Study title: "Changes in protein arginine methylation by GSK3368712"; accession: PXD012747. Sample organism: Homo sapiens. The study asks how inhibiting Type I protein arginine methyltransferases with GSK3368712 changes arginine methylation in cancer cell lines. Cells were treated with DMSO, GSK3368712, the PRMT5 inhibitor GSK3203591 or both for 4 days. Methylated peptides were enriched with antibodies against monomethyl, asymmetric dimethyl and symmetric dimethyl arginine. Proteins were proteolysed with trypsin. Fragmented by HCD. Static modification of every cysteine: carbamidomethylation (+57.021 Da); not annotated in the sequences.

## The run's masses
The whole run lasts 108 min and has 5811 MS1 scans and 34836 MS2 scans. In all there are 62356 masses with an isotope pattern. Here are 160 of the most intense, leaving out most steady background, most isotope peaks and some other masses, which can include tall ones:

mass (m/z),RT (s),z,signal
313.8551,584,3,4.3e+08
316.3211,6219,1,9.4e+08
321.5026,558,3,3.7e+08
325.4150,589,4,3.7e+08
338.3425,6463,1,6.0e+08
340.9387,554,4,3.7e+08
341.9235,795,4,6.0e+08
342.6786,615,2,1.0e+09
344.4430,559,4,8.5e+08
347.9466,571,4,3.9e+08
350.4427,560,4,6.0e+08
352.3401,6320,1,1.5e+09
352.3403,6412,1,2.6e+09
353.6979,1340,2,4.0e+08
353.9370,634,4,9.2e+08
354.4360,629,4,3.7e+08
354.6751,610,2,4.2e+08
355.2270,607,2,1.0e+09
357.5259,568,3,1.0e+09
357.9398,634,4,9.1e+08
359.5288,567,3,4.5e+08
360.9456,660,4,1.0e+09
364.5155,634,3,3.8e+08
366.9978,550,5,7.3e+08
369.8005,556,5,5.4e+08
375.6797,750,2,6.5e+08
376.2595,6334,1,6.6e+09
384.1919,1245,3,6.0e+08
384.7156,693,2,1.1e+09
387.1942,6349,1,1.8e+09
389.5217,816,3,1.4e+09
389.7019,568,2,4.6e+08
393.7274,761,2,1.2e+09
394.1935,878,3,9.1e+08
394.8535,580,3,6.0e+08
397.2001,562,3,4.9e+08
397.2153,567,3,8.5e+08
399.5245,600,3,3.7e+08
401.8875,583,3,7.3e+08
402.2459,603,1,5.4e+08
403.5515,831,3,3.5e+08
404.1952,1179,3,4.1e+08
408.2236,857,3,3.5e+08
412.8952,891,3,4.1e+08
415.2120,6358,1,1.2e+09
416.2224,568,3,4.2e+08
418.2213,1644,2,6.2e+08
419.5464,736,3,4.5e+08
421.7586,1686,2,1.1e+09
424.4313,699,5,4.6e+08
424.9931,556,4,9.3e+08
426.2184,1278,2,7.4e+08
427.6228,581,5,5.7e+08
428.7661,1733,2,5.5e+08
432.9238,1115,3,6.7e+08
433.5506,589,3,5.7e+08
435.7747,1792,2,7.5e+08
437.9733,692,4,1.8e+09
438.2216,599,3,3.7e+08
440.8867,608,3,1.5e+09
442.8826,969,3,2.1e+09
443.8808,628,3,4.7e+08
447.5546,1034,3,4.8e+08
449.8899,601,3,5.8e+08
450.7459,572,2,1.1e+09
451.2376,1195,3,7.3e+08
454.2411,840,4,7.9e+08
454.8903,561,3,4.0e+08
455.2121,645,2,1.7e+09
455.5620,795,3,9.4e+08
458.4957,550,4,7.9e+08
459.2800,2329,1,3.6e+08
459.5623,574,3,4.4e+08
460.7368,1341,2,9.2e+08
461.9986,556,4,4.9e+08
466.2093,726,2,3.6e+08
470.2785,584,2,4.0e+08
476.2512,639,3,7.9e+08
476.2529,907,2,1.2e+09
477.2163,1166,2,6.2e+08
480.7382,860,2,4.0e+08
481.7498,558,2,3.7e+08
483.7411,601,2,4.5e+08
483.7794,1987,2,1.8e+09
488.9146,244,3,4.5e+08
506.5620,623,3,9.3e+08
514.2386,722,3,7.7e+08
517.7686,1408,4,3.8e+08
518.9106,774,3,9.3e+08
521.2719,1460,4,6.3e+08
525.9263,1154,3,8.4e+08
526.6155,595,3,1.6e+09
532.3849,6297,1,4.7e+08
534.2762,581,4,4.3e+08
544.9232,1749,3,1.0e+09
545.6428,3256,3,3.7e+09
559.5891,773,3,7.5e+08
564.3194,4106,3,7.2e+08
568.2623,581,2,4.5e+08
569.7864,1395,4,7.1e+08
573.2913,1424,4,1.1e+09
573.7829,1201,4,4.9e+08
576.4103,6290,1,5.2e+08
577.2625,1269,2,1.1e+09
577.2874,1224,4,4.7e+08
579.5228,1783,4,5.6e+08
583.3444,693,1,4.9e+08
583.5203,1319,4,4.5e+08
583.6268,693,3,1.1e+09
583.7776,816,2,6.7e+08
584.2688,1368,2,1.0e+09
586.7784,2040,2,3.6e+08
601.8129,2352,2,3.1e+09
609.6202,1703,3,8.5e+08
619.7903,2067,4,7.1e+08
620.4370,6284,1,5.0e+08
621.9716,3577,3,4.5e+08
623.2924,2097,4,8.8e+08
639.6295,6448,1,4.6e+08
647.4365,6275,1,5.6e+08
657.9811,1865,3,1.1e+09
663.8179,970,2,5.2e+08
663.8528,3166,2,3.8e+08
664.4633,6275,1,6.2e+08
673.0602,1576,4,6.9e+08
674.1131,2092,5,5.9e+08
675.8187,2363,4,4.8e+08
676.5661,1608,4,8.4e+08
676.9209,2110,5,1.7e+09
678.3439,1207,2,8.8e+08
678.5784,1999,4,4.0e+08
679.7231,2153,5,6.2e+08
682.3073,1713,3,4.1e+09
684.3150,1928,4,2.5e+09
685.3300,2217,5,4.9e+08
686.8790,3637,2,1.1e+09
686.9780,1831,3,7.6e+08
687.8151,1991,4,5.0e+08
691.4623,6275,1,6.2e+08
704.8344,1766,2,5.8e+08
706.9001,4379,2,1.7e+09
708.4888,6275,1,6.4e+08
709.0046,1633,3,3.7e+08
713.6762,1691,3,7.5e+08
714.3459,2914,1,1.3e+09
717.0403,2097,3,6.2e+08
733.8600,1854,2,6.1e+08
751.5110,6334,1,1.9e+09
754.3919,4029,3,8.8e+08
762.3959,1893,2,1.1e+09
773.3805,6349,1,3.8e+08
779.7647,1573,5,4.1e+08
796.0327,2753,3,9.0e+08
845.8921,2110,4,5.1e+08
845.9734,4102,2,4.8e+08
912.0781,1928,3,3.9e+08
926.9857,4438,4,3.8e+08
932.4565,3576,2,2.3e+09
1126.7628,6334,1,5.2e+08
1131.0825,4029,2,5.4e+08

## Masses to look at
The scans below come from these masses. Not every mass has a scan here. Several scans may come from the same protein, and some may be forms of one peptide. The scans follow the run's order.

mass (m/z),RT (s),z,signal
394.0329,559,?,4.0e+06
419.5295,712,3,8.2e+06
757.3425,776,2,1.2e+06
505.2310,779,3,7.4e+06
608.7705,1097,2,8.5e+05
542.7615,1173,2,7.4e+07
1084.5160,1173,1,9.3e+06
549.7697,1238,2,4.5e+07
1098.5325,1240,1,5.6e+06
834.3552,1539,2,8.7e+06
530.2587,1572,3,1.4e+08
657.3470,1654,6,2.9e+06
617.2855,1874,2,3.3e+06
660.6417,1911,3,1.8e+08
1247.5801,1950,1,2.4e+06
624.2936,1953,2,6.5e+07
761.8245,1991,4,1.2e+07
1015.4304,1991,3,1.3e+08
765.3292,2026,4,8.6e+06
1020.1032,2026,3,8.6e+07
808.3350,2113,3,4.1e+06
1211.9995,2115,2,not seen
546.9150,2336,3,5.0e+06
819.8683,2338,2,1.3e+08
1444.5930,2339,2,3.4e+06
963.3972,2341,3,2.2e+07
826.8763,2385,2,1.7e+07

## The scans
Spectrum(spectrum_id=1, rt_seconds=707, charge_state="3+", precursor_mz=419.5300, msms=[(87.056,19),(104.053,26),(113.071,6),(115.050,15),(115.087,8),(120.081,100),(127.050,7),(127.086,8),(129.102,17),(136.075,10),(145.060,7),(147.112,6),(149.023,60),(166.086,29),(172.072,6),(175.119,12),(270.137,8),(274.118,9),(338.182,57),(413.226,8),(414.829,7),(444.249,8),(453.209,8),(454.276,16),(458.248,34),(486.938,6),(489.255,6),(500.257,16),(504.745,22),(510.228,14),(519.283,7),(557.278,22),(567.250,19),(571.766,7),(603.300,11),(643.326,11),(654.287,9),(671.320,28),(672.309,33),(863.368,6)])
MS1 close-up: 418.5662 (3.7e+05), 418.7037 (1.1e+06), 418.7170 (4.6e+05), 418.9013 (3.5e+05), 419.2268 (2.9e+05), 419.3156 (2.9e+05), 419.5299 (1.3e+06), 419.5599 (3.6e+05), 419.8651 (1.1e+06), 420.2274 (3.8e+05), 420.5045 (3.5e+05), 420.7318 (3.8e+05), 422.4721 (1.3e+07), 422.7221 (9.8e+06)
Match: GGFR(me)GNSGGDYR
Reliability: 0.99
Protein: ATP-dependent RNA helicase A (DHX9, Q08211)
What each peak is:
  87.056 a(2)+
  115.050 b(2)+
  120.081 Imm-F
  127.050 int. SG-H2O
  136.075 Imm-Y
  145.060 int. SG
  172.072 int. GN
  175.119 y(1)+
  338.182 y(2)+
  453.209 y(3)+
  489.255 b(5)+
  510.228 y(4)+
  567.250 y(5)+
  571.766 y(10)++
  603.300 b(6)+
  654.287 y(6)+

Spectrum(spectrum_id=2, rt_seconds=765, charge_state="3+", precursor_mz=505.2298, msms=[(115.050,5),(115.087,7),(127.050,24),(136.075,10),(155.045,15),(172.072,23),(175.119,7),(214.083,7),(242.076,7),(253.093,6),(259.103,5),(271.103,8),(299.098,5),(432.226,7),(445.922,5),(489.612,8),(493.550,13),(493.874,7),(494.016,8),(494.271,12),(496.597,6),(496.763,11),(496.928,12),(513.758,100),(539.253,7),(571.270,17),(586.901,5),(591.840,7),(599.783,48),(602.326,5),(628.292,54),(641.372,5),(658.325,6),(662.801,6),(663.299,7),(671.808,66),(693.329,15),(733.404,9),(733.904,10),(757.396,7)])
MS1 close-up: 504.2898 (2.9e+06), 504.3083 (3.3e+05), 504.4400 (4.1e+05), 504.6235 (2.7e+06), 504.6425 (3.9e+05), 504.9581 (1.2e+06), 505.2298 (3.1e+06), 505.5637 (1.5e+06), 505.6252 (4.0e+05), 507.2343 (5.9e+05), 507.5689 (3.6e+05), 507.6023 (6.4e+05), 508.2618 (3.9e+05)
Match: GNSGGDYR(me)GPSGGYR
Reliability: 0.99
Protein: ATP-dependent RNA helicase A (DHX9, Q08211)
What each peak is:
  115.050 int. GG
  136.075 Imm-Y
  155.045 b(2)-NH3+
  172.072 b(2)+
  175.119 y(1)+
  242.076 b(3)-NH3+
  259.103 b(3)+
  299.098 b(4)-NH3+
  432.226 y(8)++
  513.758 y(9)++
  539.253 y(5)+
  571.270 y(10)++
  599.783 y(11)++
  628.292 y(12)++
  662.801 y(13)-H2O++
  663.299 y(13)-NH3++
  671.808 y(13)++
  693.329 y(7)+

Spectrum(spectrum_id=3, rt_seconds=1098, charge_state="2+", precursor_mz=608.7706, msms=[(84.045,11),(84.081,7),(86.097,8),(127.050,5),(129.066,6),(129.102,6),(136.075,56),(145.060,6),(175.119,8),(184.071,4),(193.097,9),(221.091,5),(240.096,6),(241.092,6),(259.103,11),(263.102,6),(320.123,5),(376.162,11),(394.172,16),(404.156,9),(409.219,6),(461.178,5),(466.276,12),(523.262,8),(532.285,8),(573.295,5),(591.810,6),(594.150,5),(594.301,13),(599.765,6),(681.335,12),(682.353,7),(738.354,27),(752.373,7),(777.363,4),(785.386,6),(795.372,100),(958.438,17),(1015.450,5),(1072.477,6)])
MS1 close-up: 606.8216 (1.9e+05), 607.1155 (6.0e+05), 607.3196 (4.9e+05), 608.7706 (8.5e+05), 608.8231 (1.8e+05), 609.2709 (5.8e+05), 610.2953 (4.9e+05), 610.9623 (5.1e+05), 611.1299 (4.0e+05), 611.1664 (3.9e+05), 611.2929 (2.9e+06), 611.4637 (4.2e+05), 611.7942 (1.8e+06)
Match: GSGGYGGSANSFR
Reliability: 0.99
Protein: ATP-dependent RNA helicase A (DHX9, Q08211)
What each peak is:
  127.050 b(2)-H2O+
  136.075 Imm-Y
  145.060 b(2)+
  175.119 y(1)+
  184.071 b(3)-H2O+
  193.097 int. GY-CO
  221.091 int. GY
  241.092 b(4)-H2O+
  259.103 b(4)+
  404.156 b(5)-H2O+
  409.219 y(3)+
  461.178 b(6)-H2O+
  523.262 y(4)+
  594.301 y(5)+
  599.765 prec-H2O++
  681.335 y(6)+
  738.354 y(7)+
  777.363 y(8)-H2O+
  795.372 y(8)+
  958.438 y(9)+
  1015.450 y(10)+
  1072.477 y(11)+

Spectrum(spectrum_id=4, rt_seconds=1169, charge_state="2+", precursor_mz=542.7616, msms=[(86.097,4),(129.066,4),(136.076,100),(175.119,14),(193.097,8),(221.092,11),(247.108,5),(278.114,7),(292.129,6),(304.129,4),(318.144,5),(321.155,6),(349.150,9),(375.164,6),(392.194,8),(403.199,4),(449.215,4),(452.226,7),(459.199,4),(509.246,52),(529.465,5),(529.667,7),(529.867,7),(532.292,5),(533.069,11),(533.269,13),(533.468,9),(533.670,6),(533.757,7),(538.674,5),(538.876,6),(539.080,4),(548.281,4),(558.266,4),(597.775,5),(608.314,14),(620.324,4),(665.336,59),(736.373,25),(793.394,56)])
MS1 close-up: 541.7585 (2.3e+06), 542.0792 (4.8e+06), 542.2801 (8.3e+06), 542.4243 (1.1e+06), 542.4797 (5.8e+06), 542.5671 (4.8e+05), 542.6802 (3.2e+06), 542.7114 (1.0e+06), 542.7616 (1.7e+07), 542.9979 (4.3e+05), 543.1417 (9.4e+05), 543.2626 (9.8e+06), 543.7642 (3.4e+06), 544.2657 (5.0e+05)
Match: AGYGAGVGGGYR
Reliability: 0.99
Protein: ATP-dependent RNA helicase A (DHX9, Q08211)
What each peak is:
  129.066 b(2)+
  136.076 Imm-Y
  175.119 y(1)+
  193.097 int. GY-CO
  221.092 int. GY
  278.114 int. GYG
  292.129 b(3)+
  321.155 y(2)-NH3+
  349.150 b(4)+
  452.226 y(4)+
  459.199 b(6)-H2O+
  509.246 y(5)+
  533.757 prec-H2O++
  558.266 b(7)-H2O+
  608.314 y(6)+
  665.336 y(7)+
  736.373 y(8)+
  793.394 y(9)+

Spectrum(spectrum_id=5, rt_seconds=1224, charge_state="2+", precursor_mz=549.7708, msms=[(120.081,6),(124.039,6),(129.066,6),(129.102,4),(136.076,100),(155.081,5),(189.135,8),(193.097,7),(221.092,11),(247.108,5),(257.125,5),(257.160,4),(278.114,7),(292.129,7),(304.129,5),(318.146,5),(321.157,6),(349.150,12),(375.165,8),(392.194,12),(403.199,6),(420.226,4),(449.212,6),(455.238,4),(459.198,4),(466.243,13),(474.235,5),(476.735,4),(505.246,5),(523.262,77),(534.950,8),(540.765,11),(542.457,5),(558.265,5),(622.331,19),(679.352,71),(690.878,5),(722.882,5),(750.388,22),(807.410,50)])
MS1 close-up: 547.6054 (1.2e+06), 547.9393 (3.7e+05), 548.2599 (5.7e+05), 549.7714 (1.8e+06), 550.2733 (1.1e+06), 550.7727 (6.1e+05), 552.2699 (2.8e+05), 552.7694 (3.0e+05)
Relative to scan 4, the neutral mass is about 14.02 Da heavier. Recurring here: scan 4's b(2)+, b(3)+ and b(4)+. Shifted by that mass: that scan's y(1)+ to 189.135, y(4)+ to 466.243, y(5)+ to 523.262, y(6)+ to 622.331, y(7)+ to 679.352.
Match: AGYGAGVGGGYR(me)
Reliability: 0.99
Protein: ATP-dependent RNA helicase A (DHX9, Q08211)
What each peak is:
  129.066 b(2)+
  136.076 Imm-Y
  189.135 y(1)+
  193.097 int. GY-CO
  221.092 int. GY
  278.114 int. GYG
  292.129 b(3)+
  321.157 a(4)+
  349.150 b(4)+
  392.194 y(3)-NH3+
  449.212 y(4)-NH3+
  459.198 b(6)-H2O+
  466.243 y(4)+
  523.262 y(5)+
  540.765 prec-H2O++
  558.265 b(7)-H2O+
  622.331 y(6)+
  679.352 y(7)+
  750.388 y(8)+
  807.410 y(9)+

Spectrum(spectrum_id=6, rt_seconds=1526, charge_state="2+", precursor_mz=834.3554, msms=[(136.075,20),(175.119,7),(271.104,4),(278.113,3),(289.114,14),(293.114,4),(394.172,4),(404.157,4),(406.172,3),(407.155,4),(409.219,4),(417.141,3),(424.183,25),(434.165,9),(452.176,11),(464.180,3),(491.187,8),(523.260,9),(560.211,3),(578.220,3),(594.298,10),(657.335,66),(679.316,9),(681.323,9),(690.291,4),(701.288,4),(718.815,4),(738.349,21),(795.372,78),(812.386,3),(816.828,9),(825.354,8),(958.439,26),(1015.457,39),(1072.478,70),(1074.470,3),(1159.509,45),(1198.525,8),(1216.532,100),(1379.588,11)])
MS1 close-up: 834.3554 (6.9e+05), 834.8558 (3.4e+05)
Relative to scan 3, this peptide measures about 451.17 Da heavier. Recurring here: that scan's y(4)+, y(5)+, y(6)+, y(7)+, y(8)+, y(9)+, y(10)+ and y(11)+.
Match: SSGGYGSGGYGGSANSFR
Reliability: 0.99
Protein: ATP-dependent RNA helicase A (DHX9, Q08211)
What each peak is:
  136.075 Imm-Y
  175.119 y(1)+
  271.104 b(4)-H2O+
  278.113 int. GGY
  289.114 b(4)+
  409.219 y(3)+
  424.183 a(5)+
  434.165 b(5)-H2O+
  452.176 b(5)+
  491.187 b(6)-H2O+
  523.260 y(4)+
  578.220 b(7)-H2O+
  594.298 y(5)+
  681.323 y(6)+
  718.815 y(15)++
  738.349 y(7)+
  795.372 y(8)+
  825.354 prec-H2O++
  958.439 y(9)+
  1015.457 y(10)+
  1072.478 y(11)+
  1159.509 y(12)+
  1198.525 y(13)-H2O+
  1216.532 y(13)+
  1379.588 y(14)+

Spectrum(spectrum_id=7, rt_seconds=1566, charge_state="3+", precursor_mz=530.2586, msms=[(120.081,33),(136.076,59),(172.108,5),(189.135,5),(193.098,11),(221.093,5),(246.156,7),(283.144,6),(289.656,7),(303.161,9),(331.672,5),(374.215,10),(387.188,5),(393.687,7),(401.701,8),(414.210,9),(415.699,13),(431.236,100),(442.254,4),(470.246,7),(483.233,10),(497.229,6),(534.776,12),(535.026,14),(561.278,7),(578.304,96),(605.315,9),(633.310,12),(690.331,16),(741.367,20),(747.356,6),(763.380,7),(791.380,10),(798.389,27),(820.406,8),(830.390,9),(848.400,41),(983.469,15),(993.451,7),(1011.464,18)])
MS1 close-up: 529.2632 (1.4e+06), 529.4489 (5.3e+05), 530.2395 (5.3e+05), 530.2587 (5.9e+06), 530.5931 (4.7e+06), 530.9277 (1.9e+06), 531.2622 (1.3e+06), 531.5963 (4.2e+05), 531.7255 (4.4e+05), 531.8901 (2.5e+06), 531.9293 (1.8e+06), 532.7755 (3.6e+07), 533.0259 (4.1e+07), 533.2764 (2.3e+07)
Match: GGGR(me)GAYGTGYFGQGR(me)
Reliability: 0.80
Protein: ATP-dependent RNA helicase A (DHX9, Q08211), if the peptide is right
What each peak is:
  120.081 Imm-F
  136.076 Imm-Y
  172.108 y(1)-NH3+
  189.135 y(1)+
  193.098 int. YG-CO
  221.093 int. YG
  246.156 y(2)+
  289.656 y(5)++
  374.215 y(3)+
  387.188 b(9)-H2O++
  414.210 y(4)-NH3+
  415.699 b(10)-H2O++
  431.236 y(4)+
  442.254 a(6)+
  470.246 b(6)+
  497.229 b(11)-H2O++
  561.278 y(5)-NH3+
  578.304 y(5)+
  605.315 a(7)+
  633.310 b(7)+
  690.331 b(8)+
  741.367 y(6)+
  763.380 a(9)+
  791.380 b(9)+
  798.389 y(7)+
  820.406 a(10)+
  830.390 b(10)-H2O+
  848.400 b(10)+
  983.469 a(11)+
  993.451 b(11)-H2O+
  1011.464 b(11)+

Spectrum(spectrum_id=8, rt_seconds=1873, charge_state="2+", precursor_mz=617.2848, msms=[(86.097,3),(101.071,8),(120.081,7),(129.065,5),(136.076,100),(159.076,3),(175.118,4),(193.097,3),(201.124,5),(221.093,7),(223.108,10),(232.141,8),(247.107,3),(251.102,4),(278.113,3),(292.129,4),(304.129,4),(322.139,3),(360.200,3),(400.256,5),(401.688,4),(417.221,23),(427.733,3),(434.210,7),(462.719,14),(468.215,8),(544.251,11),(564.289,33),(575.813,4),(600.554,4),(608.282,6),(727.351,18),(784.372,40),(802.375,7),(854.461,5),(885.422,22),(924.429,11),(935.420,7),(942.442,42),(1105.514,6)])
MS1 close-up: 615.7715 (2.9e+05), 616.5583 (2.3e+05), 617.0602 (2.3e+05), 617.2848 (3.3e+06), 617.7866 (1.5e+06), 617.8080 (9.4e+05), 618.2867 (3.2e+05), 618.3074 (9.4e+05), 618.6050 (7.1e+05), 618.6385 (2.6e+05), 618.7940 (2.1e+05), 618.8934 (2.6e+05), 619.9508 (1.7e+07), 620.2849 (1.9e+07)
Match: GAYGTGYFGQGR
Reliability: 0.99
Protein: ATP-dependent RNA helicase A (DHX9, Q08211)
What each peak is:
  101.071 a(2)+
  120.081 Imm-F
  129.065 b(2)+
  136.076 Imm-Y
  159.076 int. GT
  175.118 y(1)+
  193.097 int. YG-CO
  221.093 int. YG
  232.141 y(2)+
  292.129 b(3)+
  304.129 int. YGT-H2O
  322.139 int. YGT
  360.200 y(3)+
  417.221 y(4)+
  434.210 y(8)-H2O++
  462.719 y(9)-H2O++
  544.251 y(10)-H2O++
  564.289 y(5)+
  608.282 prec-H2O++
  727.351 y(6)+
  784.372 y(7)+
  885.422 y(8)+
  924.429 y(9)-H2O+
  942.442 y(9)+
  1105.514 y(10)+

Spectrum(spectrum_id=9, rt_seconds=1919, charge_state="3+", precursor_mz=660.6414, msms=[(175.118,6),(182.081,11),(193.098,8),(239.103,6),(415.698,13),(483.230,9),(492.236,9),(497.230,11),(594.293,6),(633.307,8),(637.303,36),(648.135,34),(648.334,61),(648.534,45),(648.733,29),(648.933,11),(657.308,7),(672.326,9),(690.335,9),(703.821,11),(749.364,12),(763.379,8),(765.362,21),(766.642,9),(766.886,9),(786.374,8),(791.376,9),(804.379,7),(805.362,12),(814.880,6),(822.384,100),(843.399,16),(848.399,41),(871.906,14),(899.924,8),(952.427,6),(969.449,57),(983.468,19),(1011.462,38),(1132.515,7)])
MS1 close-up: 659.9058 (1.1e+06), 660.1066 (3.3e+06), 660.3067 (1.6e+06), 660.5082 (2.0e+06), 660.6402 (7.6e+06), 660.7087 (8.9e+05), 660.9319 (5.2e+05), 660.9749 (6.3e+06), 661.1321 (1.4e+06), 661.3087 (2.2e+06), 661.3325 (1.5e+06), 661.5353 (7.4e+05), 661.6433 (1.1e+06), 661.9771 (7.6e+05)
Match: GGGR(me)GAYGTGYFGQGR(me)GGGGY
Reliability: 0.80
Protein: ATP-dependent RNA helicase A (DHX9, Q08211), if the peptide is right
What each peak is:
  182.081 y(1)+
  239.103 y(2)+
  415.698 b(10)-H2O++
  497.230 b(11)-H2O++
  633.307 b(7)+
  637.303 y(7)+
  672.326 b(8)-H2O+
  690.335 b(8)+
  763.379 a(9)+
  765.362 y(8)+
  791.376 b(9)+
  805.362 y(9)-NH3+
  822.384 y(9)+
  848.399 b(10)+
  899.924 b(20)++
  952.427 y(10)-NH3+
  969.449 y(10)+
  983.468 a(11)+
  1011.462 b(11)+
  1132.515 y(11)+

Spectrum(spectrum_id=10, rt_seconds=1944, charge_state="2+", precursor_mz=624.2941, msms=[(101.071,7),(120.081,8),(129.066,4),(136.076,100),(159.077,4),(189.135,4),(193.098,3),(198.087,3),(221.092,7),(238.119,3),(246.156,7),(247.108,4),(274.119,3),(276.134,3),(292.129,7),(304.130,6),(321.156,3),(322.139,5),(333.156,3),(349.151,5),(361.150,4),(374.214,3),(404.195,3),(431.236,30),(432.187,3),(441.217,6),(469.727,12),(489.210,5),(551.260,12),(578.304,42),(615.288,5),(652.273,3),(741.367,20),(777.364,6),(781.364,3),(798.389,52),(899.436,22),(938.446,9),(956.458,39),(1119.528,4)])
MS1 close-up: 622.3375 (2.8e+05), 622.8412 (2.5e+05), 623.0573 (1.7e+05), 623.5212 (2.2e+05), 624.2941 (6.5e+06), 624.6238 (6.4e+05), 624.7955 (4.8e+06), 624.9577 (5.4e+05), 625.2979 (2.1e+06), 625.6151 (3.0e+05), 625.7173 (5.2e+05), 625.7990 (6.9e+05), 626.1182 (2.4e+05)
Compared with scan 8, the neutral mass is about 14.02 Da heavier. Shared peaks include that scan's b(2)+ and b(3)+. Moved by the same mass: scan 8's y(1)+ to 189.135, y(2)+ to 246.156, y(3)+ to 374.214, y(4)+ to 431.236, y(5)+ to 578.304.
Match: GAYGTGYFGQGR(me)
Reliability: 0.99
Protein: ATP-dependent RNA helicase A (DHX9, Q08211)
What each peak is:
  101.071 a(2)+
  120.081 Imm-F
  129.066 b(2)+
  136.076 Imm-Y
  159.077 int. GT
  189.135 y(1)+
  193.098 int. YG-CO
  221.092 int. YG
  246.156 y(2)+
  274.119 b(3)-H2O+
  292.129 b(3)+
  304.130 int. YGT-H2O
  321.156 a(4)+
  322.139 int. YGT
  333.156 int. FGQ
  349.151 b(4)+
  374.214 y(3)+
  431.236 y(4)+
  432.187 b(5)-H2O+
  441.217 y(8)-H2O++
  469.727 y(9)-H2O++
  489.210 b(6)-H2O+
  551.260 y(10)-H2O++
  578.304 y(5)+
  615.288 prec-H2O++
  652.273 b(7)-H2O+
  741.367 y(6)+
  781.364 y(7)-NH3+
  798.389 y(7)+
  899.436 y(8)+
  938.446 y(9)-H2O+
  956.458 y(9)+
  1119.528 y(10)+

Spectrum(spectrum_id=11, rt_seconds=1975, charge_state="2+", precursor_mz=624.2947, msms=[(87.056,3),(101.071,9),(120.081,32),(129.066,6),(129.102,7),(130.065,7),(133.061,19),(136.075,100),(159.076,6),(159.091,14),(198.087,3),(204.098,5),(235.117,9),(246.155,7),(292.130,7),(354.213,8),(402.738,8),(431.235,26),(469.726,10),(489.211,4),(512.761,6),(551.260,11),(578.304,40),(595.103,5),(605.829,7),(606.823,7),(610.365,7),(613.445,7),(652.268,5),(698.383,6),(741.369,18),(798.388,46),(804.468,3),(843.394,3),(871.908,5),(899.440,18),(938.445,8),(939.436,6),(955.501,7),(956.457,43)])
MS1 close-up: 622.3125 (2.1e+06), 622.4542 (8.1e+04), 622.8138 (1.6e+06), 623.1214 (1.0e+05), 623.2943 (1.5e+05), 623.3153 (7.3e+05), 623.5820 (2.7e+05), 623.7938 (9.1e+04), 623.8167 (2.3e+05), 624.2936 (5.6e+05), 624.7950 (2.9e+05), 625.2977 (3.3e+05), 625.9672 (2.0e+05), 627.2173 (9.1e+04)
The same precursor as scan 10. The peaks in common include scan 10's b(3)+, y(2)+, y(4)+, y(5)+, y(6)+, y(7)+, y(8)+ and y(9)+.
Match: GAYGTGYFGQGR(me)
Reliability: 0.99
Protein: ATP-dependent RNA helicase A (DHX9, Q08211)
What each peak is:
  101.071 a(2)+
  120.081 Imm-F
  129.066 b(2)+
  136.075 Imm-Y
  159.076 int. GT
  246.155 y(2)+
  292.130 b(3)+
  431.235 y(4)+
  469.726 y(9)-H2O++
  489.211 b(6)-H2O+
  551.260 y(10)-H2O++
  578.304 y(5)+
  652.268 b(7)-H2O+
  741.369 y(6)+
  798.388 y(7)+
  899.440 y(8)+
  938.445 y(9)-H2O+
  939.436 y(9)-NH3+
  956.457 y(9)+

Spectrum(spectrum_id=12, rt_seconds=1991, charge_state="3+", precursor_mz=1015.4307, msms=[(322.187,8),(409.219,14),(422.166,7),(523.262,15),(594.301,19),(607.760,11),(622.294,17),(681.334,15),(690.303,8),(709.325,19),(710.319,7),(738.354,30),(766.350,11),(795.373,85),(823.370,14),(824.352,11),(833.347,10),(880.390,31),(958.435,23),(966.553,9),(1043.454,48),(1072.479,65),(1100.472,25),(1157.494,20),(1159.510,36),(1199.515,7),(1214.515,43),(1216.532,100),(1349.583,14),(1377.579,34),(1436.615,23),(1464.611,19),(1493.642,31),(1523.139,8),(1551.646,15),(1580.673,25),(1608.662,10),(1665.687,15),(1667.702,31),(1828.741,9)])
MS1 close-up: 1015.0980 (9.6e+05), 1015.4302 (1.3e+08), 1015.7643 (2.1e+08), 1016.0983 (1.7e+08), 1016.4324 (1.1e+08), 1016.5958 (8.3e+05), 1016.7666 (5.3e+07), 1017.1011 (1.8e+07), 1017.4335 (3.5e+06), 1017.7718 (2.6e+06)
Relative to scan 6, the neutral mass is about 1376.57 Da heavier. The peaks in common include that scan's y(5)+, y(6)+, y(7)+, y(8)+, y(9)+, y(11)+, y(12)+ and y(13)+. Shifted by that mass: that scan's b(4)+ to 1665.687 (b(19)+ here), b(5)+ to 1828.741 (b(20)+ here).
Match: R(me)GGSSYSGGGYGGGYSSGGYGSGGYGGSANSFR
Reliability: 0.99
Protein: ATP-dependent RNA helicase A (DHX9, Q08211)
What each peak is:
  322.187 y(2)+
  409.219 y(3)+
  523.262 y(4)+
  594.301 y(5)+
  607.760 b(14)++
  622.294 b(6)+
  681.334 y(6)+
  690.303 y(14)++
  709.325 b(7)+
  738.354 y(7)+
  766.350 b(8)+
  795.373 y(8)+
  823.370 b(9)+
  833.347 b(19)++
  880.390 b(10)+
  958.435 y(9)+
  1043.454 b(11)+
  1072.479 y(11)+
  1100.472 b(12)+
  1157.494 b(13)+
  1159.510 y(12)+
  1199.515 y(13)-NH3+
  1214.515 b(14)+
  1216.532 y(13)+
  1349.583 a(15)+
  1377.579 b(15)+
  1436.615 y(15)+
  1464.611 b(16)+
  1493.642 y(16)+
  1551.646 b(17)+
  1580.673 y(17)+
  1608.662 b(18)+
  1665.687 b(19)+
  1667.702 y(18)+
  1828.741 b(20)+

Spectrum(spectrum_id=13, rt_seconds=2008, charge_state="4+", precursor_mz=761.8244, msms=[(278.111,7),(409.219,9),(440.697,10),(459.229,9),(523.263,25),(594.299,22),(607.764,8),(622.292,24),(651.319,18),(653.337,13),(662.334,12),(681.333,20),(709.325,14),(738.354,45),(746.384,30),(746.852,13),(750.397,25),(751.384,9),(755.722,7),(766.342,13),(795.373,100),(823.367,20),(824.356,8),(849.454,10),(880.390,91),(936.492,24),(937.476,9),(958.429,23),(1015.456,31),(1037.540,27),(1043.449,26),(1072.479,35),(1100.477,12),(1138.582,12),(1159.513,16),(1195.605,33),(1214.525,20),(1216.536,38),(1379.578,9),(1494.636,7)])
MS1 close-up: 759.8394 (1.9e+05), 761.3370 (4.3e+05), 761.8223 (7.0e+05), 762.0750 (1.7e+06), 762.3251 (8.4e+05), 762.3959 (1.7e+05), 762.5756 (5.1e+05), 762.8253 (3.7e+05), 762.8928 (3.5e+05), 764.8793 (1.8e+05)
Same neutral mass as scan 12, at another charge and at about the same time. The peaks in common include scan 12's y(5)+, y(6)+, y(7)+, y(8)+, y(9)+, y(11)+, y(12)+ and y(13)+.
Match: R(me)GGSSYSGGGYGGGYSSGGYGSGGYGGSANSFR
Reliability: 0.99
Protein: ATP-dependent RNA helicase A (DHX9, Q08211)
What each peak is:
  278.111 int. GGY
  409.219 y(3)+
  440.697 b(10)++
  459.229 b(5)+
  523.263 y(4)+
  594.299 y(5)+
  607.764 b(14)++
  622.292 b(6)+
  681.333 y(6)+
  709.325 b(7)+
  738.354 y(7)+
  766.342 b(8)+
  795.373 y(8)+
  823.367 b(9)+
  880.390 b(10)+
  958.429 y(9)+
  1015.456 y(10)+
  1043.449 b(11)+
  1072.479 y(11)+
  1100.477 b(12)+
  1159.513 y(12)+
  1214.525 b(14)+
  1216.536 y(13)+
  1379.578 y(14)+

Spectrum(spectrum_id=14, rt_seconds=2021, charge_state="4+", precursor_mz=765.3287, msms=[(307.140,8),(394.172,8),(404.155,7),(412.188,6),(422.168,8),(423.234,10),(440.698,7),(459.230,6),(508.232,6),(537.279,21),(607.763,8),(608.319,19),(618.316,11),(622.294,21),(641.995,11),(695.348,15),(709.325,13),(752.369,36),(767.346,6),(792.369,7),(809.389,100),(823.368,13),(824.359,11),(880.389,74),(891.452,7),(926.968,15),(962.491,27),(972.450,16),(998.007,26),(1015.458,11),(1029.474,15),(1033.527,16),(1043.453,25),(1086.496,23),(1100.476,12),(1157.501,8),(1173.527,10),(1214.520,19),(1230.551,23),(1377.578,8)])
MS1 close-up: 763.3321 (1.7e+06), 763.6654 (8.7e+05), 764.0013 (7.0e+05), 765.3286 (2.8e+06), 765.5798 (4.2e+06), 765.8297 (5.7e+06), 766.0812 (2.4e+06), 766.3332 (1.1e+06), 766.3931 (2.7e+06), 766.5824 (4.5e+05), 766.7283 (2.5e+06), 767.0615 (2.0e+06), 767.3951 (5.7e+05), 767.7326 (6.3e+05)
Relative to scan 12, this peptide measures about 14.02 Da heavier. Shared peaks include that scan's b(9)+, b(10)+, b(11)+, b(12)+, b(13)+, b(14)+, b(14)++ and b(15)+. Moved by the same mass: that scan's y(3)+ to 423.234, y(4)+ to 537.279, y(5)+ to 608.319, y(6)+ to 695.348, y(7)+ to 752.369.
Match: R(me)GGSSYSGGGYGGGYSSGGYGSGGYGGSANSFR(me)
Reliability: 0.85
Protein: ATP-dependent RNA helicase A (DHX9, Q08211)
What each peak is:
  412.188 b(9)++
  423.234 y(3)+
  440.698 b(10)++
  459.230 b(5)+
  537.279 y(4)+
  607.763 b(14)++
  608.319 y(5)+
  622.294 b(6)+
  695.348 y(6)+
  709.325 b(7)+
  752.369 y(7)+
  792.369 y(8)-NH3+
  809.389 y(8)+
  823.368 b(9)+
  880.389 b(10)+
  972.450 y(9)+
  1015.458 a(11)+
  1029.474 y(10)+
  1043.453 b(11)+
  1086.496 y(11)+
  1100.476 b(12)+
  1157.501 b(13)+
  1173.527 y(12)+
  1214.520 b(14)+
  1230.551 y(13)+
  1377.578 b(15)+

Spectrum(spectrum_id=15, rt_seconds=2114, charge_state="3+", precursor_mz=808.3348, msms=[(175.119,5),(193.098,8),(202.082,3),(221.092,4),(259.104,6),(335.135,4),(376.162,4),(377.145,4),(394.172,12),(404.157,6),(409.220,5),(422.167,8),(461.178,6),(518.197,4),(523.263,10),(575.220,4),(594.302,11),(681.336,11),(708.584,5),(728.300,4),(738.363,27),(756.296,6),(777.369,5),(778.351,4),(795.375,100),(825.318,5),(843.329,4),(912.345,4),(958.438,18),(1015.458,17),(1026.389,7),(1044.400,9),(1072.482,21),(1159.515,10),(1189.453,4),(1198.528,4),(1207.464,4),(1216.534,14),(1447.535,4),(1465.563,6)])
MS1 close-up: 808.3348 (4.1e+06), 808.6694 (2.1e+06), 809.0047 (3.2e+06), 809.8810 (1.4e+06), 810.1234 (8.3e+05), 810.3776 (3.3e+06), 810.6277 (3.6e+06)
Relative to scan 6, this peptide measures about 755.29 Da heavier. The peaks in common include that scan's y(5)+, y(6)+, y(8)+, y(9)+, y(10)+, y(11)+, y(12)+ and y(13)+. Shifted by that mass: that scan's b(4)+ to 1044.400 (b(13)+ here), b(5)+ to 1207.464 (b(14)+ here).
Match: SGGGYGGGYSSGGYGSGGYGGSANSFR
Reliability: 0.99
Protein: ATP-dependent RNA helicase A (DHX9, Q08211)
What each peak is:
  175.119 y(1)+
  193.098 int. GY-CO
  202.082 b(3)+
  221.092 int. GY
  259.104 b(4)+
  335.135 int. GGGY
  394.172 a(5)+
  404.157 b(5)-H2O+
  409.220 y(3)+
  422.167 b(5)+
  461.178 b(6)-H2O+
  518.197 b(7)-H2O+
  523.263 y(4)+
  575.220 b(8)-H2O+
  594.302 y(5)+
  681.336 y(6)+
  728.300 a(9)+
  756.296 b(9)+
  777.369 y(8)-H2O+
  778.351 y(8)-NH3+
  795.375 y(8)+
  825.318 b(10)-H2O+
  843.329 b(10)+
  912.345 b(11)-H2O+
  958.438 y(9)+
  1015.458 y(10)+
  1026.389 b(13)-H2O+
  1044.400 b(13)+
  1072.482 y(11)+
  1159.515 y(12)+
  1189.453 b(14)-H2O+
  1198.528 y(13)-H2O+
  1207.464 b(14)+
  1216.534 y(13)+
  1465.563 b(18)+

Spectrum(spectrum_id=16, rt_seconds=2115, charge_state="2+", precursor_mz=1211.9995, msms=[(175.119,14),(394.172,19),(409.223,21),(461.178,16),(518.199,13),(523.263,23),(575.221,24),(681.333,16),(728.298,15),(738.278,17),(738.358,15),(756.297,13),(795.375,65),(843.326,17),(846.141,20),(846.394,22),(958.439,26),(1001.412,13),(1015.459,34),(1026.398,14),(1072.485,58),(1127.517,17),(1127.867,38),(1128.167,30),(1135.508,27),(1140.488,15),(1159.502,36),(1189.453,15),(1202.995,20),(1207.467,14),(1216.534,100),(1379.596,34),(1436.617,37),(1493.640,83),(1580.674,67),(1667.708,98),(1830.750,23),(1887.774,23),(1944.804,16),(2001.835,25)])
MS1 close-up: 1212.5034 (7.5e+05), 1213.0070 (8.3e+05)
The same neutral mass as scan 15, in a different charge state and at about the same time. The peaks in common include scan 15's y(4)+, y(6)+, y(8)+, y(9)+, y(10)+, y(11)+, y(12)+ and y(13)+.
Match: SGGGYGGGYSSGGYGSGGYGGSANSFR
Reliability: 0.99
Protein: ATP-dependent RNA helicase A (DHX9, Q08211)
What each peak is:
  175.119 y(1)+
  409.223 y(3)+
  461.178 b(6)-H2O+
  518.199 b(7)-H2O+
  523.263 y(4)+
  575.221 b(8)-H2O+
  681.333 y(6)+
  728.298 a(9)+
  738.278 b(9)-H2O+
  738.358 y(7)+
  756.297 b(9)+
  795.375 y(8)+
  843.326 b(10)+
  958.439 y(9)+
  1001.412 y(22)++
  1015.459 y(10)+
  1026.398 b(13)-H2O+
  1072.485 y(11)+
  1159.502 y(12)+
  1189.453 b(14)-H2O+
  1202.995 prec-H2O++
  1207.467 b(14)+
  1216.534 y(13)+
  1379.596 y(14)+
  1436.617 y(15)+
  1493.640 y(16)+
  1580.674 y(17)+
  1667.708 y(18)+
  1830.750 y(19)+
  1887.774 y(20)+
  1944.804 y(21)+
  2001.835 y(22)+

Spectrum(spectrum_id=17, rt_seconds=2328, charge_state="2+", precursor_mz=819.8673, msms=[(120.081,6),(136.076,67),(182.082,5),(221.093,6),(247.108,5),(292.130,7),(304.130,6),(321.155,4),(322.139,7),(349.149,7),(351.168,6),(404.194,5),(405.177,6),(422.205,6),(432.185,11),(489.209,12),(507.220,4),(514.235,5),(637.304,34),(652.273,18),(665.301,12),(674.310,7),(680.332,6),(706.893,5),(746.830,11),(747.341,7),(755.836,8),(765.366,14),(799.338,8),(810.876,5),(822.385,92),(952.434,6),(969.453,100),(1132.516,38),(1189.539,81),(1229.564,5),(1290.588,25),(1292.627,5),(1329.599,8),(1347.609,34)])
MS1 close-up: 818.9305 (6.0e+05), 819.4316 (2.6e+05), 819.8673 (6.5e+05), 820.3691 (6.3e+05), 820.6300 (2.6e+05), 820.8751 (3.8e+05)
Compared with scan 11, this peptide measures about 391.15 Da heavier. The peaks in common include that scan's b(3)+. Moved by the same mass: scan 11's y(2)+ to 637.304 (y(7)+ here), y(4)+ to 822.385 (y(9)+ here), y(5)+ to 969.453 (y(10)+ here), y(6)+ to 1132.516 (y(11)+ here), y(7)+ to 1189.539 (y(12)+ here).
Match: GAYGTGYFGQGR(me)GGGGY
Reliability: 0.99
Protein: ATP-dependent RNA helicase A (DHX9, Q08211)
What each peak is:
  120.081 Imm-F
  136.076 Imm-Y
  182.082 y(1)+
  221.093 y(2)-H2O+
  292.130 b(3)+
  304.130 int. YGT-H2O
  321.155 a(4)+
  322.139 int. YGT
  349.149 b(4)+
  432.185 b(5)-H2O+
  489.209 b(6)-H2O+
  507.220 b(6)+
  637.304 y(7)+
  652.273 b(7)-H2O+
  665.301 y(14)-H2O++
  674.310 y(14)++
  746.830 y(15)-H2O++
  755.836 y(15)++
  765.366 y(8)+
  799.338 b(8)-H2O+
  822.385 y(9)+
  952.434 y(10)-NH3+
  969.453 y(10)+
  1132.516 y(11)+
  1189.539 y(12)+
  1229.564 b(12)+
  1290.588 y(13)+
  1329.599 y(14)-H2O+
  1347.609 y(14)+

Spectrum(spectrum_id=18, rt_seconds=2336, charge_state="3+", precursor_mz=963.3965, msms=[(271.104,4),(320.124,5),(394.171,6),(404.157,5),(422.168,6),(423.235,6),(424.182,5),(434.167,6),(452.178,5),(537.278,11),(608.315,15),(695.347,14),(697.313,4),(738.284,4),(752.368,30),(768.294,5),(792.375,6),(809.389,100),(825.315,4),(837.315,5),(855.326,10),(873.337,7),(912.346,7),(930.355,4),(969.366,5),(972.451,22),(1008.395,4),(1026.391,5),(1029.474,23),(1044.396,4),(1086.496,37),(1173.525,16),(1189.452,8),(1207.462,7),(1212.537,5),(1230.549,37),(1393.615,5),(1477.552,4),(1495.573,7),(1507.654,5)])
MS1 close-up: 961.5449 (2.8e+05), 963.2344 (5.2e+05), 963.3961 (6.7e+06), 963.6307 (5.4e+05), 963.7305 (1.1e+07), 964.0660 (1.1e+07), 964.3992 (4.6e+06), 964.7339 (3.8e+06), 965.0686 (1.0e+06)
Against scan 14, the neutral mass is about 170.12 Da lighter. Shared peaks include that scan's y(6)+, y(7)+, y(8)+, y(9)+, y(10)+, y(11)+, y(12)+ and y(13)+. Moved by the same mass: scan 14's b(6)+ to 452.178 (b(5)+ here), b(11)+ to 873.337 (b(10)+ here), b(12)+ to 930.355 (b(11)+ here), b(14)+ to 1044.396 (b(13)+ here), b(15)+ to 1207.462 (b(14)+ here).
Match: GGSSYSGGGYGGGYSSGGYGSGGYGGSANSFR(me)
Reliability: 0.99
Protein: ATP-dependent RNA helicase A (DHX9, Q08211)
What each peak is:
  271.104 b(4)-H2O+
  423.235 y(3)+
  424.182 a(5)+
  434.167 b(5)-H2O+
  452.178 b(5)+
  537.278 y(4)+
  608.315 y(5)+
  695.347 y(6)+
  697.313 y(14)++
  752.368 y(7)+
  809.389 y(8)+
  855.326 b(10)-H2O+
  873.337 b(10)+
  912.346 b(11)-H2O+
  930.355 b(11)+
  969.366 b(12)-H2O+
  972.451 y(9)+
  1026.391 b(13)-H2O+
  1029.474 y(10)+
  1044.396 b(13)+
  1086.496 y(11)+
  1173.525 y(12)+
  1189.452 b(14)-H2O+
  1207.462 b(14)+
  1212.537 y(13)-H2O+
  1230.549 y(13)+
  1393.615 y(14)+
  1477.552 b(18)-H2O+
  1495.573 b(18)+
  1507.654 y(16)+

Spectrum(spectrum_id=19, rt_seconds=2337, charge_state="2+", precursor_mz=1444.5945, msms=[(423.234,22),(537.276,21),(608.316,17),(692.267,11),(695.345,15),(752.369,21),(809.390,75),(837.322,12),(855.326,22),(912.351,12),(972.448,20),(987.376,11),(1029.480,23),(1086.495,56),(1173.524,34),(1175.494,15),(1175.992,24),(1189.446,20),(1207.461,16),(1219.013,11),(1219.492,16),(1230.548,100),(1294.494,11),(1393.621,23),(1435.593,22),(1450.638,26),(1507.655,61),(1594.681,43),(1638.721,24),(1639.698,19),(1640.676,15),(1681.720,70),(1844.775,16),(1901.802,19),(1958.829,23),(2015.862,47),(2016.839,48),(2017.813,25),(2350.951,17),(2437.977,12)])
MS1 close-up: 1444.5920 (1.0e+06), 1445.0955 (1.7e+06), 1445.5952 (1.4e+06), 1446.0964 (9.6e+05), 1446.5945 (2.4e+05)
The same neutral mass as scan 18, in a different charge state and at about the same time. Shared peaks include that scan's y(8)+, y(9)+, y(10)+, y(11)+, y(12)+, y(13)+, y(14)+ and y(16)+.
Match: GGSSYSGGGYGGGYSSGGYGSGGYGGSANSFR(me)
Reliability: 0.99
Protein: ATP-dependent RNA helicase A (DHX9, Q08211)
What each peak is:
  423.234 y(3)+
  537.276 y(4)+
  608.316 y(5)+
  692.267 b(9)-H2O+
  695.345 y(6)+
  752.369 y(7)+
  809.390 y(8)+
  855.326 b(10)-H2O+
  912.351 b(11)-H2O+
  972.448 y(9)+
  987.376 b(12)+
  1029.480 y(10)+
  1086.495 y(11)+
  1173.524 y(12)+
  1175.494 y(26)++
  1175.992 y(26)++ iso1
  1189.446 b(14)-H2O+
  1207.461 b(14)+
  1219.013 y(27)++
  1230.548 y(13)+
  1294.494 b(15)+
  1393.621 y(14)+
  1435.593 prec-H2O++
  1450.638 y(15)+
  1507.655 y(16)+
  1594.681 y(17)+
  1681.720 y(18)+
  1844.775 y(19)+
  1901.802 y(20)+
  1958.829 y(21)+
  2015.862 y(22)+

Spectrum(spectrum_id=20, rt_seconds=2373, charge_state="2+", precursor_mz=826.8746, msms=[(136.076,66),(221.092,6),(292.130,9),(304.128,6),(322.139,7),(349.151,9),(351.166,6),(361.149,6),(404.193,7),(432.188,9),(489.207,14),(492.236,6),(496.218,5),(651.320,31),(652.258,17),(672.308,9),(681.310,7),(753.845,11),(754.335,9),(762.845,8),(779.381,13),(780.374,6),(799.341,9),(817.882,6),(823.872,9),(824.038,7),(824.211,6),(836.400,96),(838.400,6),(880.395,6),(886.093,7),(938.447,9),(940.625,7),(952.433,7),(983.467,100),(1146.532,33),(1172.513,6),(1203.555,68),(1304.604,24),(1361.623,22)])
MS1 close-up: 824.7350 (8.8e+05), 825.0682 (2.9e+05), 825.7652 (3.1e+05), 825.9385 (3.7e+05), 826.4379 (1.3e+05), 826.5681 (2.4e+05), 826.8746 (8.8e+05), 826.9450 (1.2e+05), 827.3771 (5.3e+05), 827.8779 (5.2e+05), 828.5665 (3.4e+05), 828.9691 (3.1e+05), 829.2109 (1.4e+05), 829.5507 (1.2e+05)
Against scan 17, the neutral mass is about 14.01 Da heavier. Recurring here: that scan's b(3)+ and b(4)+. Moved by the same mass: scan 17's y(7)+ to 651.320, y(8)+ to 779.381, y(9)+ to 836.400, y(10)+ to 983.467, y(11)+ to 1146.532.
Match: GAYGTGYFGQGR(me2)GGGGY
Reliability: 0.80
Protein: ATP-dependent RNA helicase A (DHX9, Q08211), if the peptide is right
What each peak is:
  136.076 Imm-Y
  221.092 y(2)-H2O+
  292.130 b(3)+
  304.128 int. YGT-H2O
  322.139 int. YGT
  349.151 b(4)+
  432.188 b(5)-H2O+
  489.207 b(6)-H2O+
  492.236 y(10)++
  496.218 int. YFGQ
  651.320 y(7)+
  672.308 y(14)-H2O++
  681.310 y(14)++
  753.845 y(15)-H2O++
  754.335 y(15)-NH3++
  762.845 y(15)++
  779.381 y(8)+
  799.341 b(8)-H2O+
  836.400 y(9)+
  983.467 y(10)+
  1146.532 y(11)+
  1203.555 y(12)+
  1304.604 y(13)+
  1361.623 y(14)+

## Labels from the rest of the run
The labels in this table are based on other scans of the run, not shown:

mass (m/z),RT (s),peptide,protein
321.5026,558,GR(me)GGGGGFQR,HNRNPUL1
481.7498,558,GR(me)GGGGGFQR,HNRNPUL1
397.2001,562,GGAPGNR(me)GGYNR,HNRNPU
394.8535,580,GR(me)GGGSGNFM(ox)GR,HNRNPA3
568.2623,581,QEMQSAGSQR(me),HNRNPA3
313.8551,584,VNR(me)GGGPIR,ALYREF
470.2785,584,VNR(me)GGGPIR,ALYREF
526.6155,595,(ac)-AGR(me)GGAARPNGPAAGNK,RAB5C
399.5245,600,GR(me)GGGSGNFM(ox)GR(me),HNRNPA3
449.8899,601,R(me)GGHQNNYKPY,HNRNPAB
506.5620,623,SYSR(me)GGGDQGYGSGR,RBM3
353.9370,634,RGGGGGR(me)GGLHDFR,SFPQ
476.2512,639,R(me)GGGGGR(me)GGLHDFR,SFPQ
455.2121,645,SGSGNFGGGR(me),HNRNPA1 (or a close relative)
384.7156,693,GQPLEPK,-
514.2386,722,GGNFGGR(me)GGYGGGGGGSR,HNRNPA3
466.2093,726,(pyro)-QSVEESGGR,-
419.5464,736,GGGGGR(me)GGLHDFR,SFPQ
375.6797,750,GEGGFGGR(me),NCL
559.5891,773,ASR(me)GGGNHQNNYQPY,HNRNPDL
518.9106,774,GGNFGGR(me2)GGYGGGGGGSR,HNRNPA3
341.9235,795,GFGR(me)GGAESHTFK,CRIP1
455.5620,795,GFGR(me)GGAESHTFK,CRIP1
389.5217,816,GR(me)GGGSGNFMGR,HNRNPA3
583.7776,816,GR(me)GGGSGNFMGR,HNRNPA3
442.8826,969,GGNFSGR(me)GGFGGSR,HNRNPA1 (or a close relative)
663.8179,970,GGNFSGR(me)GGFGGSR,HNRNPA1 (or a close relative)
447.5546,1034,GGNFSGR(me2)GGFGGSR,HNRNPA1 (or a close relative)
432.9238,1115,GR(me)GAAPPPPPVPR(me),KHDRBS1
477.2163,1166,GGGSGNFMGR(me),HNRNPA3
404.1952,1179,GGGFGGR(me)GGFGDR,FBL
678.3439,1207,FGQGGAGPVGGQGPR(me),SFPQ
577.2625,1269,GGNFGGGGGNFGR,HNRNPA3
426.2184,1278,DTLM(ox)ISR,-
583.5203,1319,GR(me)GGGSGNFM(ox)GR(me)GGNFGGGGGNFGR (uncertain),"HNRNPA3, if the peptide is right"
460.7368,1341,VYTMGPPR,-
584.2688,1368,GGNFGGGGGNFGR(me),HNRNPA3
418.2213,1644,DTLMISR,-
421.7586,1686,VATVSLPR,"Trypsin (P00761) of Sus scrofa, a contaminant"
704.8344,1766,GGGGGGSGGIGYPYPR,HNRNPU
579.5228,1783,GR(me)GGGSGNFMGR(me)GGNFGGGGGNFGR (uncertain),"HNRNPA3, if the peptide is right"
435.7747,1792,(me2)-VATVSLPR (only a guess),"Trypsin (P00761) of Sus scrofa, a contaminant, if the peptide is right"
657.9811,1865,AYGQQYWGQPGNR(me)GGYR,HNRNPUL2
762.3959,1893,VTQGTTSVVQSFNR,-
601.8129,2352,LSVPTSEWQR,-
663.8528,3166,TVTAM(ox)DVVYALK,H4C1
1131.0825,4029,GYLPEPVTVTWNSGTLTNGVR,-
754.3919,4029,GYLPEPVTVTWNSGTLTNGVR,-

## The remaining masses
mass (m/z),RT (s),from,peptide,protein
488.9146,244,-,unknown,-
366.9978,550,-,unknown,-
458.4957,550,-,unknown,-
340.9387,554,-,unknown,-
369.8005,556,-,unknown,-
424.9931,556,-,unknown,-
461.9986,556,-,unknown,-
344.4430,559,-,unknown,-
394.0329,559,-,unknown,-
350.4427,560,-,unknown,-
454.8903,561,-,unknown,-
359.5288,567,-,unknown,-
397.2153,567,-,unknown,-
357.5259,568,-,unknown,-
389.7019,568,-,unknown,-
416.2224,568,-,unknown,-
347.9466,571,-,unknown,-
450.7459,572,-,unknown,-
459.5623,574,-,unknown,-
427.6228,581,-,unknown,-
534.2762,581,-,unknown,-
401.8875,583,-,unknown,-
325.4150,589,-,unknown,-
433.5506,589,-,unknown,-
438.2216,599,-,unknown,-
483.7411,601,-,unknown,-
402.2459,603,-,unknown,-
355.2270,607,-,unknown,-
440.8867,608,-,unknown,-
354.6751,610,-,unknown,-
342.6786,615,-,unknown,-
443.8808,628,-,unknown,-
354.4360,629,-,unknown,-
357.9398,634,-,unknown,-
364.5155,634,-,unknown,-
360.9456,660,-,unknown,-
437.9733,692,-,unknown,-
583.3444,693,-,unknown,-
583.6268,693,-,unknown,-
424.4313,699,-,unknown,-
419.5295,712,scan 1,GGFR(me)GNSGGDYR,DHX9
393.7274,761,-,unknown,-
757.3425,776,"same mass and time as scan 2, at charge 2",GNSGGDYR(me)GPSGGYR,DHX9
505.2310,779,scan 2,GNSGGDYR(me)GPSGGYR,DHX9
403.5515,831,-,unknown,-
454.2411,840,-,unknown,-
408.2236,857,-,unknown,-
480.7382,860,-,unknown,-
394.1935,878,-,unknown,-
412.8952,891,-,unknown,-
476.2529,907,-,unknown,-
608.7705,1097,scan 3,GSGGYGGSANSFR,DHX9
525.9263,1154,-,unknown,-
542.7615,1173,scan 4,AGYGAGVGGGYR,DHX9
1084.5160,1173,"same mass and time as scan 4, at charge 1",AGYGAGVGGGYR,DHX9
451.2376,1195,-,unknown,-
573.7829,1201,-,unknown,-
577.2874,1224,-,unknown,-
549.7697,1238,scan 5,AGYGAGVGGGYR(me),DHX9
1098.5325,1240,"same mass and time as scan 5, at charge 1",AGYGAGVGGGYR(me),DHX9
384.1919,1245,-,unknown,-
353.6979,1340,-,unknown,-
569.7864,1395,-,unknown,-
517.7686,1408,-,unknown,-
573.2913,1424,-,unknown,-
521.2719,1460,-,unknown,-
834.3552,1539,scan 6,SSGGYGSGGYGGSANSFR,DHX9
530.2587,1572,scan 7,GGGR(me)GAYGTGYFGQGR(me) (uncertain),"DHX9, if the peptide is right"
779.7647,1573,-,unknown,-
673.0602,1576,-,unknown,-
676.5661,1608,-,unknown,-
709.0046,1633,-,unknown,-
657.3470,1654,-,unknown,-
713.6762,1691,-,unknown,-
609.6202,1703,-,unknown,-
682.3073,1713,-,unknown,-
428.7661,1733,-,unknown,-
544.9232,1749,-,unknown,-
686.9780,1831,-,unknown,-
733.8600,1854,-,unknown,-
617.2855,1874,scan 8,GAYGTGYFGQGR,DHX9
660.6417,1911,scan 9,GGGR(me)GAYGTGYFGQGR(me)GGGGY (uncertain),"DHX9, if the peptide is right"
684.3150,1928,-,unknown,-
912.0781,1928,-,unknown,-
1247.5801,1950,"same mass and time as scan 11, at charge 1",GAYGTGYFGQGR(me),DHX9
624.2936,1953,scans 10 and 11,GAYGTGYFGQGR(me),DHX9
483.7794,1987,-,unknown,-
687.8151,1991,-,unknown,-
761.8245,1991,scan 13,R(me)GGSSYSGGGYGGGYSSGGYGSGGYGGSANSFR,DHX9
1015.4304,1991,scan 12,R(me)GGSSYSGGGYGGGYSSGGYGSGGYGGSANSFR,DHX9
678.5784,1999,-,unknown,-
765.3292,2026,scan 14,R(me)GGSSYSGGGYGGGYSSGGYGSGGYGGSANSFR(me),DHX9
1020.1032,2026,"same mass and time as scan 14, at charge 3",R(me)GGSSYSGGGYGGGYSSGGYGSGGYGGSANSFR(me),DHX9
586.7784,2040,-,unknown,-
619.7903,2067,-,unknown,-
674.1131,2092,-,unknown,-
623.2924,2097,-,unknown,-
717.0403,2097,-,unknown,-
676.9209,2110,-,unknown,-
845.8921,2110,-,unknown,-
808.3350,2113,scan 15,SGGGYGGGYSSGGYGSGGYGGSANSFR,DHX9
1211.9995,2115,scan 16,SGGGYGGGYSSGGYGSGGYGGSANSFR,DHX9
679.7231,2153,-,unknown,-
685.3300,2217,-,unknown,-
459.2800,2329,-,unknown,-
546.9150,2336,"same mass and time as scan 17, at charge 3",GAYGTGYFGQGR(me)GGGGY,DHX9
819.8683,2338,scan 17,GAYGTGYFGQGR(me)GGGGY,DHX9
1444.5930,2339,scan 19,GGSSYSGGGYGGGYSSGGYGSGGYGGSANSFR(me),DHX9
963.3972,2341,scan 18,GGSSYSGGGYGGGYSSGGYGSGGYGGSANSFR(me),DHX9
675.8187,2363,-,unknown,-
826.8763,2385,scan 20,GAYGTGYFGQGR(me2)GGGGY (uncertain),"DHX9, if the peptide is right"
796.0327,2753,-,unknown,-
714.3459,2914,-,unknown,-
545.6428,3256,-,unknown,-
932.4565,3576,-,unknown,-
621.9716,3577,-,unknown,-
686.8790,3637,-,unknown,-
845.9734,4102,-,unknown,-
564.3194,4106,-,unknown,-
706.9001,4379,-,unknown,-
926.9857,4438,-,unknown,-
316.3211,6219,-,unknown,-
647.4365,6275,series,"probably an ethoxylated polymer, one of a series 44.026 Da apart in neutral mass",-
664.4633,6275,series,"probably an ethoxylated polymer, one of a series 44.026 Da apart in neutral mass",-
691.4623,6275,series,"probably an ethoxylated polymer, one of a series 44.026 Da apart in neutral mass",-
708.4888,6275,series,"probably an ethoxylated polymer, one of a series 44.026 Da apart in neutral mass",-
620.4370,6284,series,"probably an ethoxylated polymer, one of a series 44.026 Da apart in neutral mass",-
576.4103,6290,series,"probably an ethoxylated polymer, one of a series 44.026 Da apart in neutral mass",-
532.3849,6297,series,"probably an ethoxylated polymer, one of a series 44.026 Da apart in neutral mass",-
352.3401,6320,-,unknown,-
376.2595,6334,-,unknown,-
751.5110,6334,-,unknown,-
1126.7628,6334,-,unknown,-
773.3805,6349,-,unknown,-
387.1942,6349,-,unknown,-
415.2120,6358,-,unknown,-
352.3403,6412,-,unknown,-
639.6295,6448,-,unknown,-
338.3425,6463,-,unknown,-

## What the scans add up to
- Scans 1, 2, 3, 4, 5, 6, 8, 10, 11, 12, 13, 14, 15, 16, 17, 18 and 19: 10 peptides of ATP-dependent RNA helicase A (DHX9, Q08211). These scans cover residues 1175-1219, 1224-1242 and 1254-1270 of its 1270 residues. Scans 7, 9 and 20 may belong here too.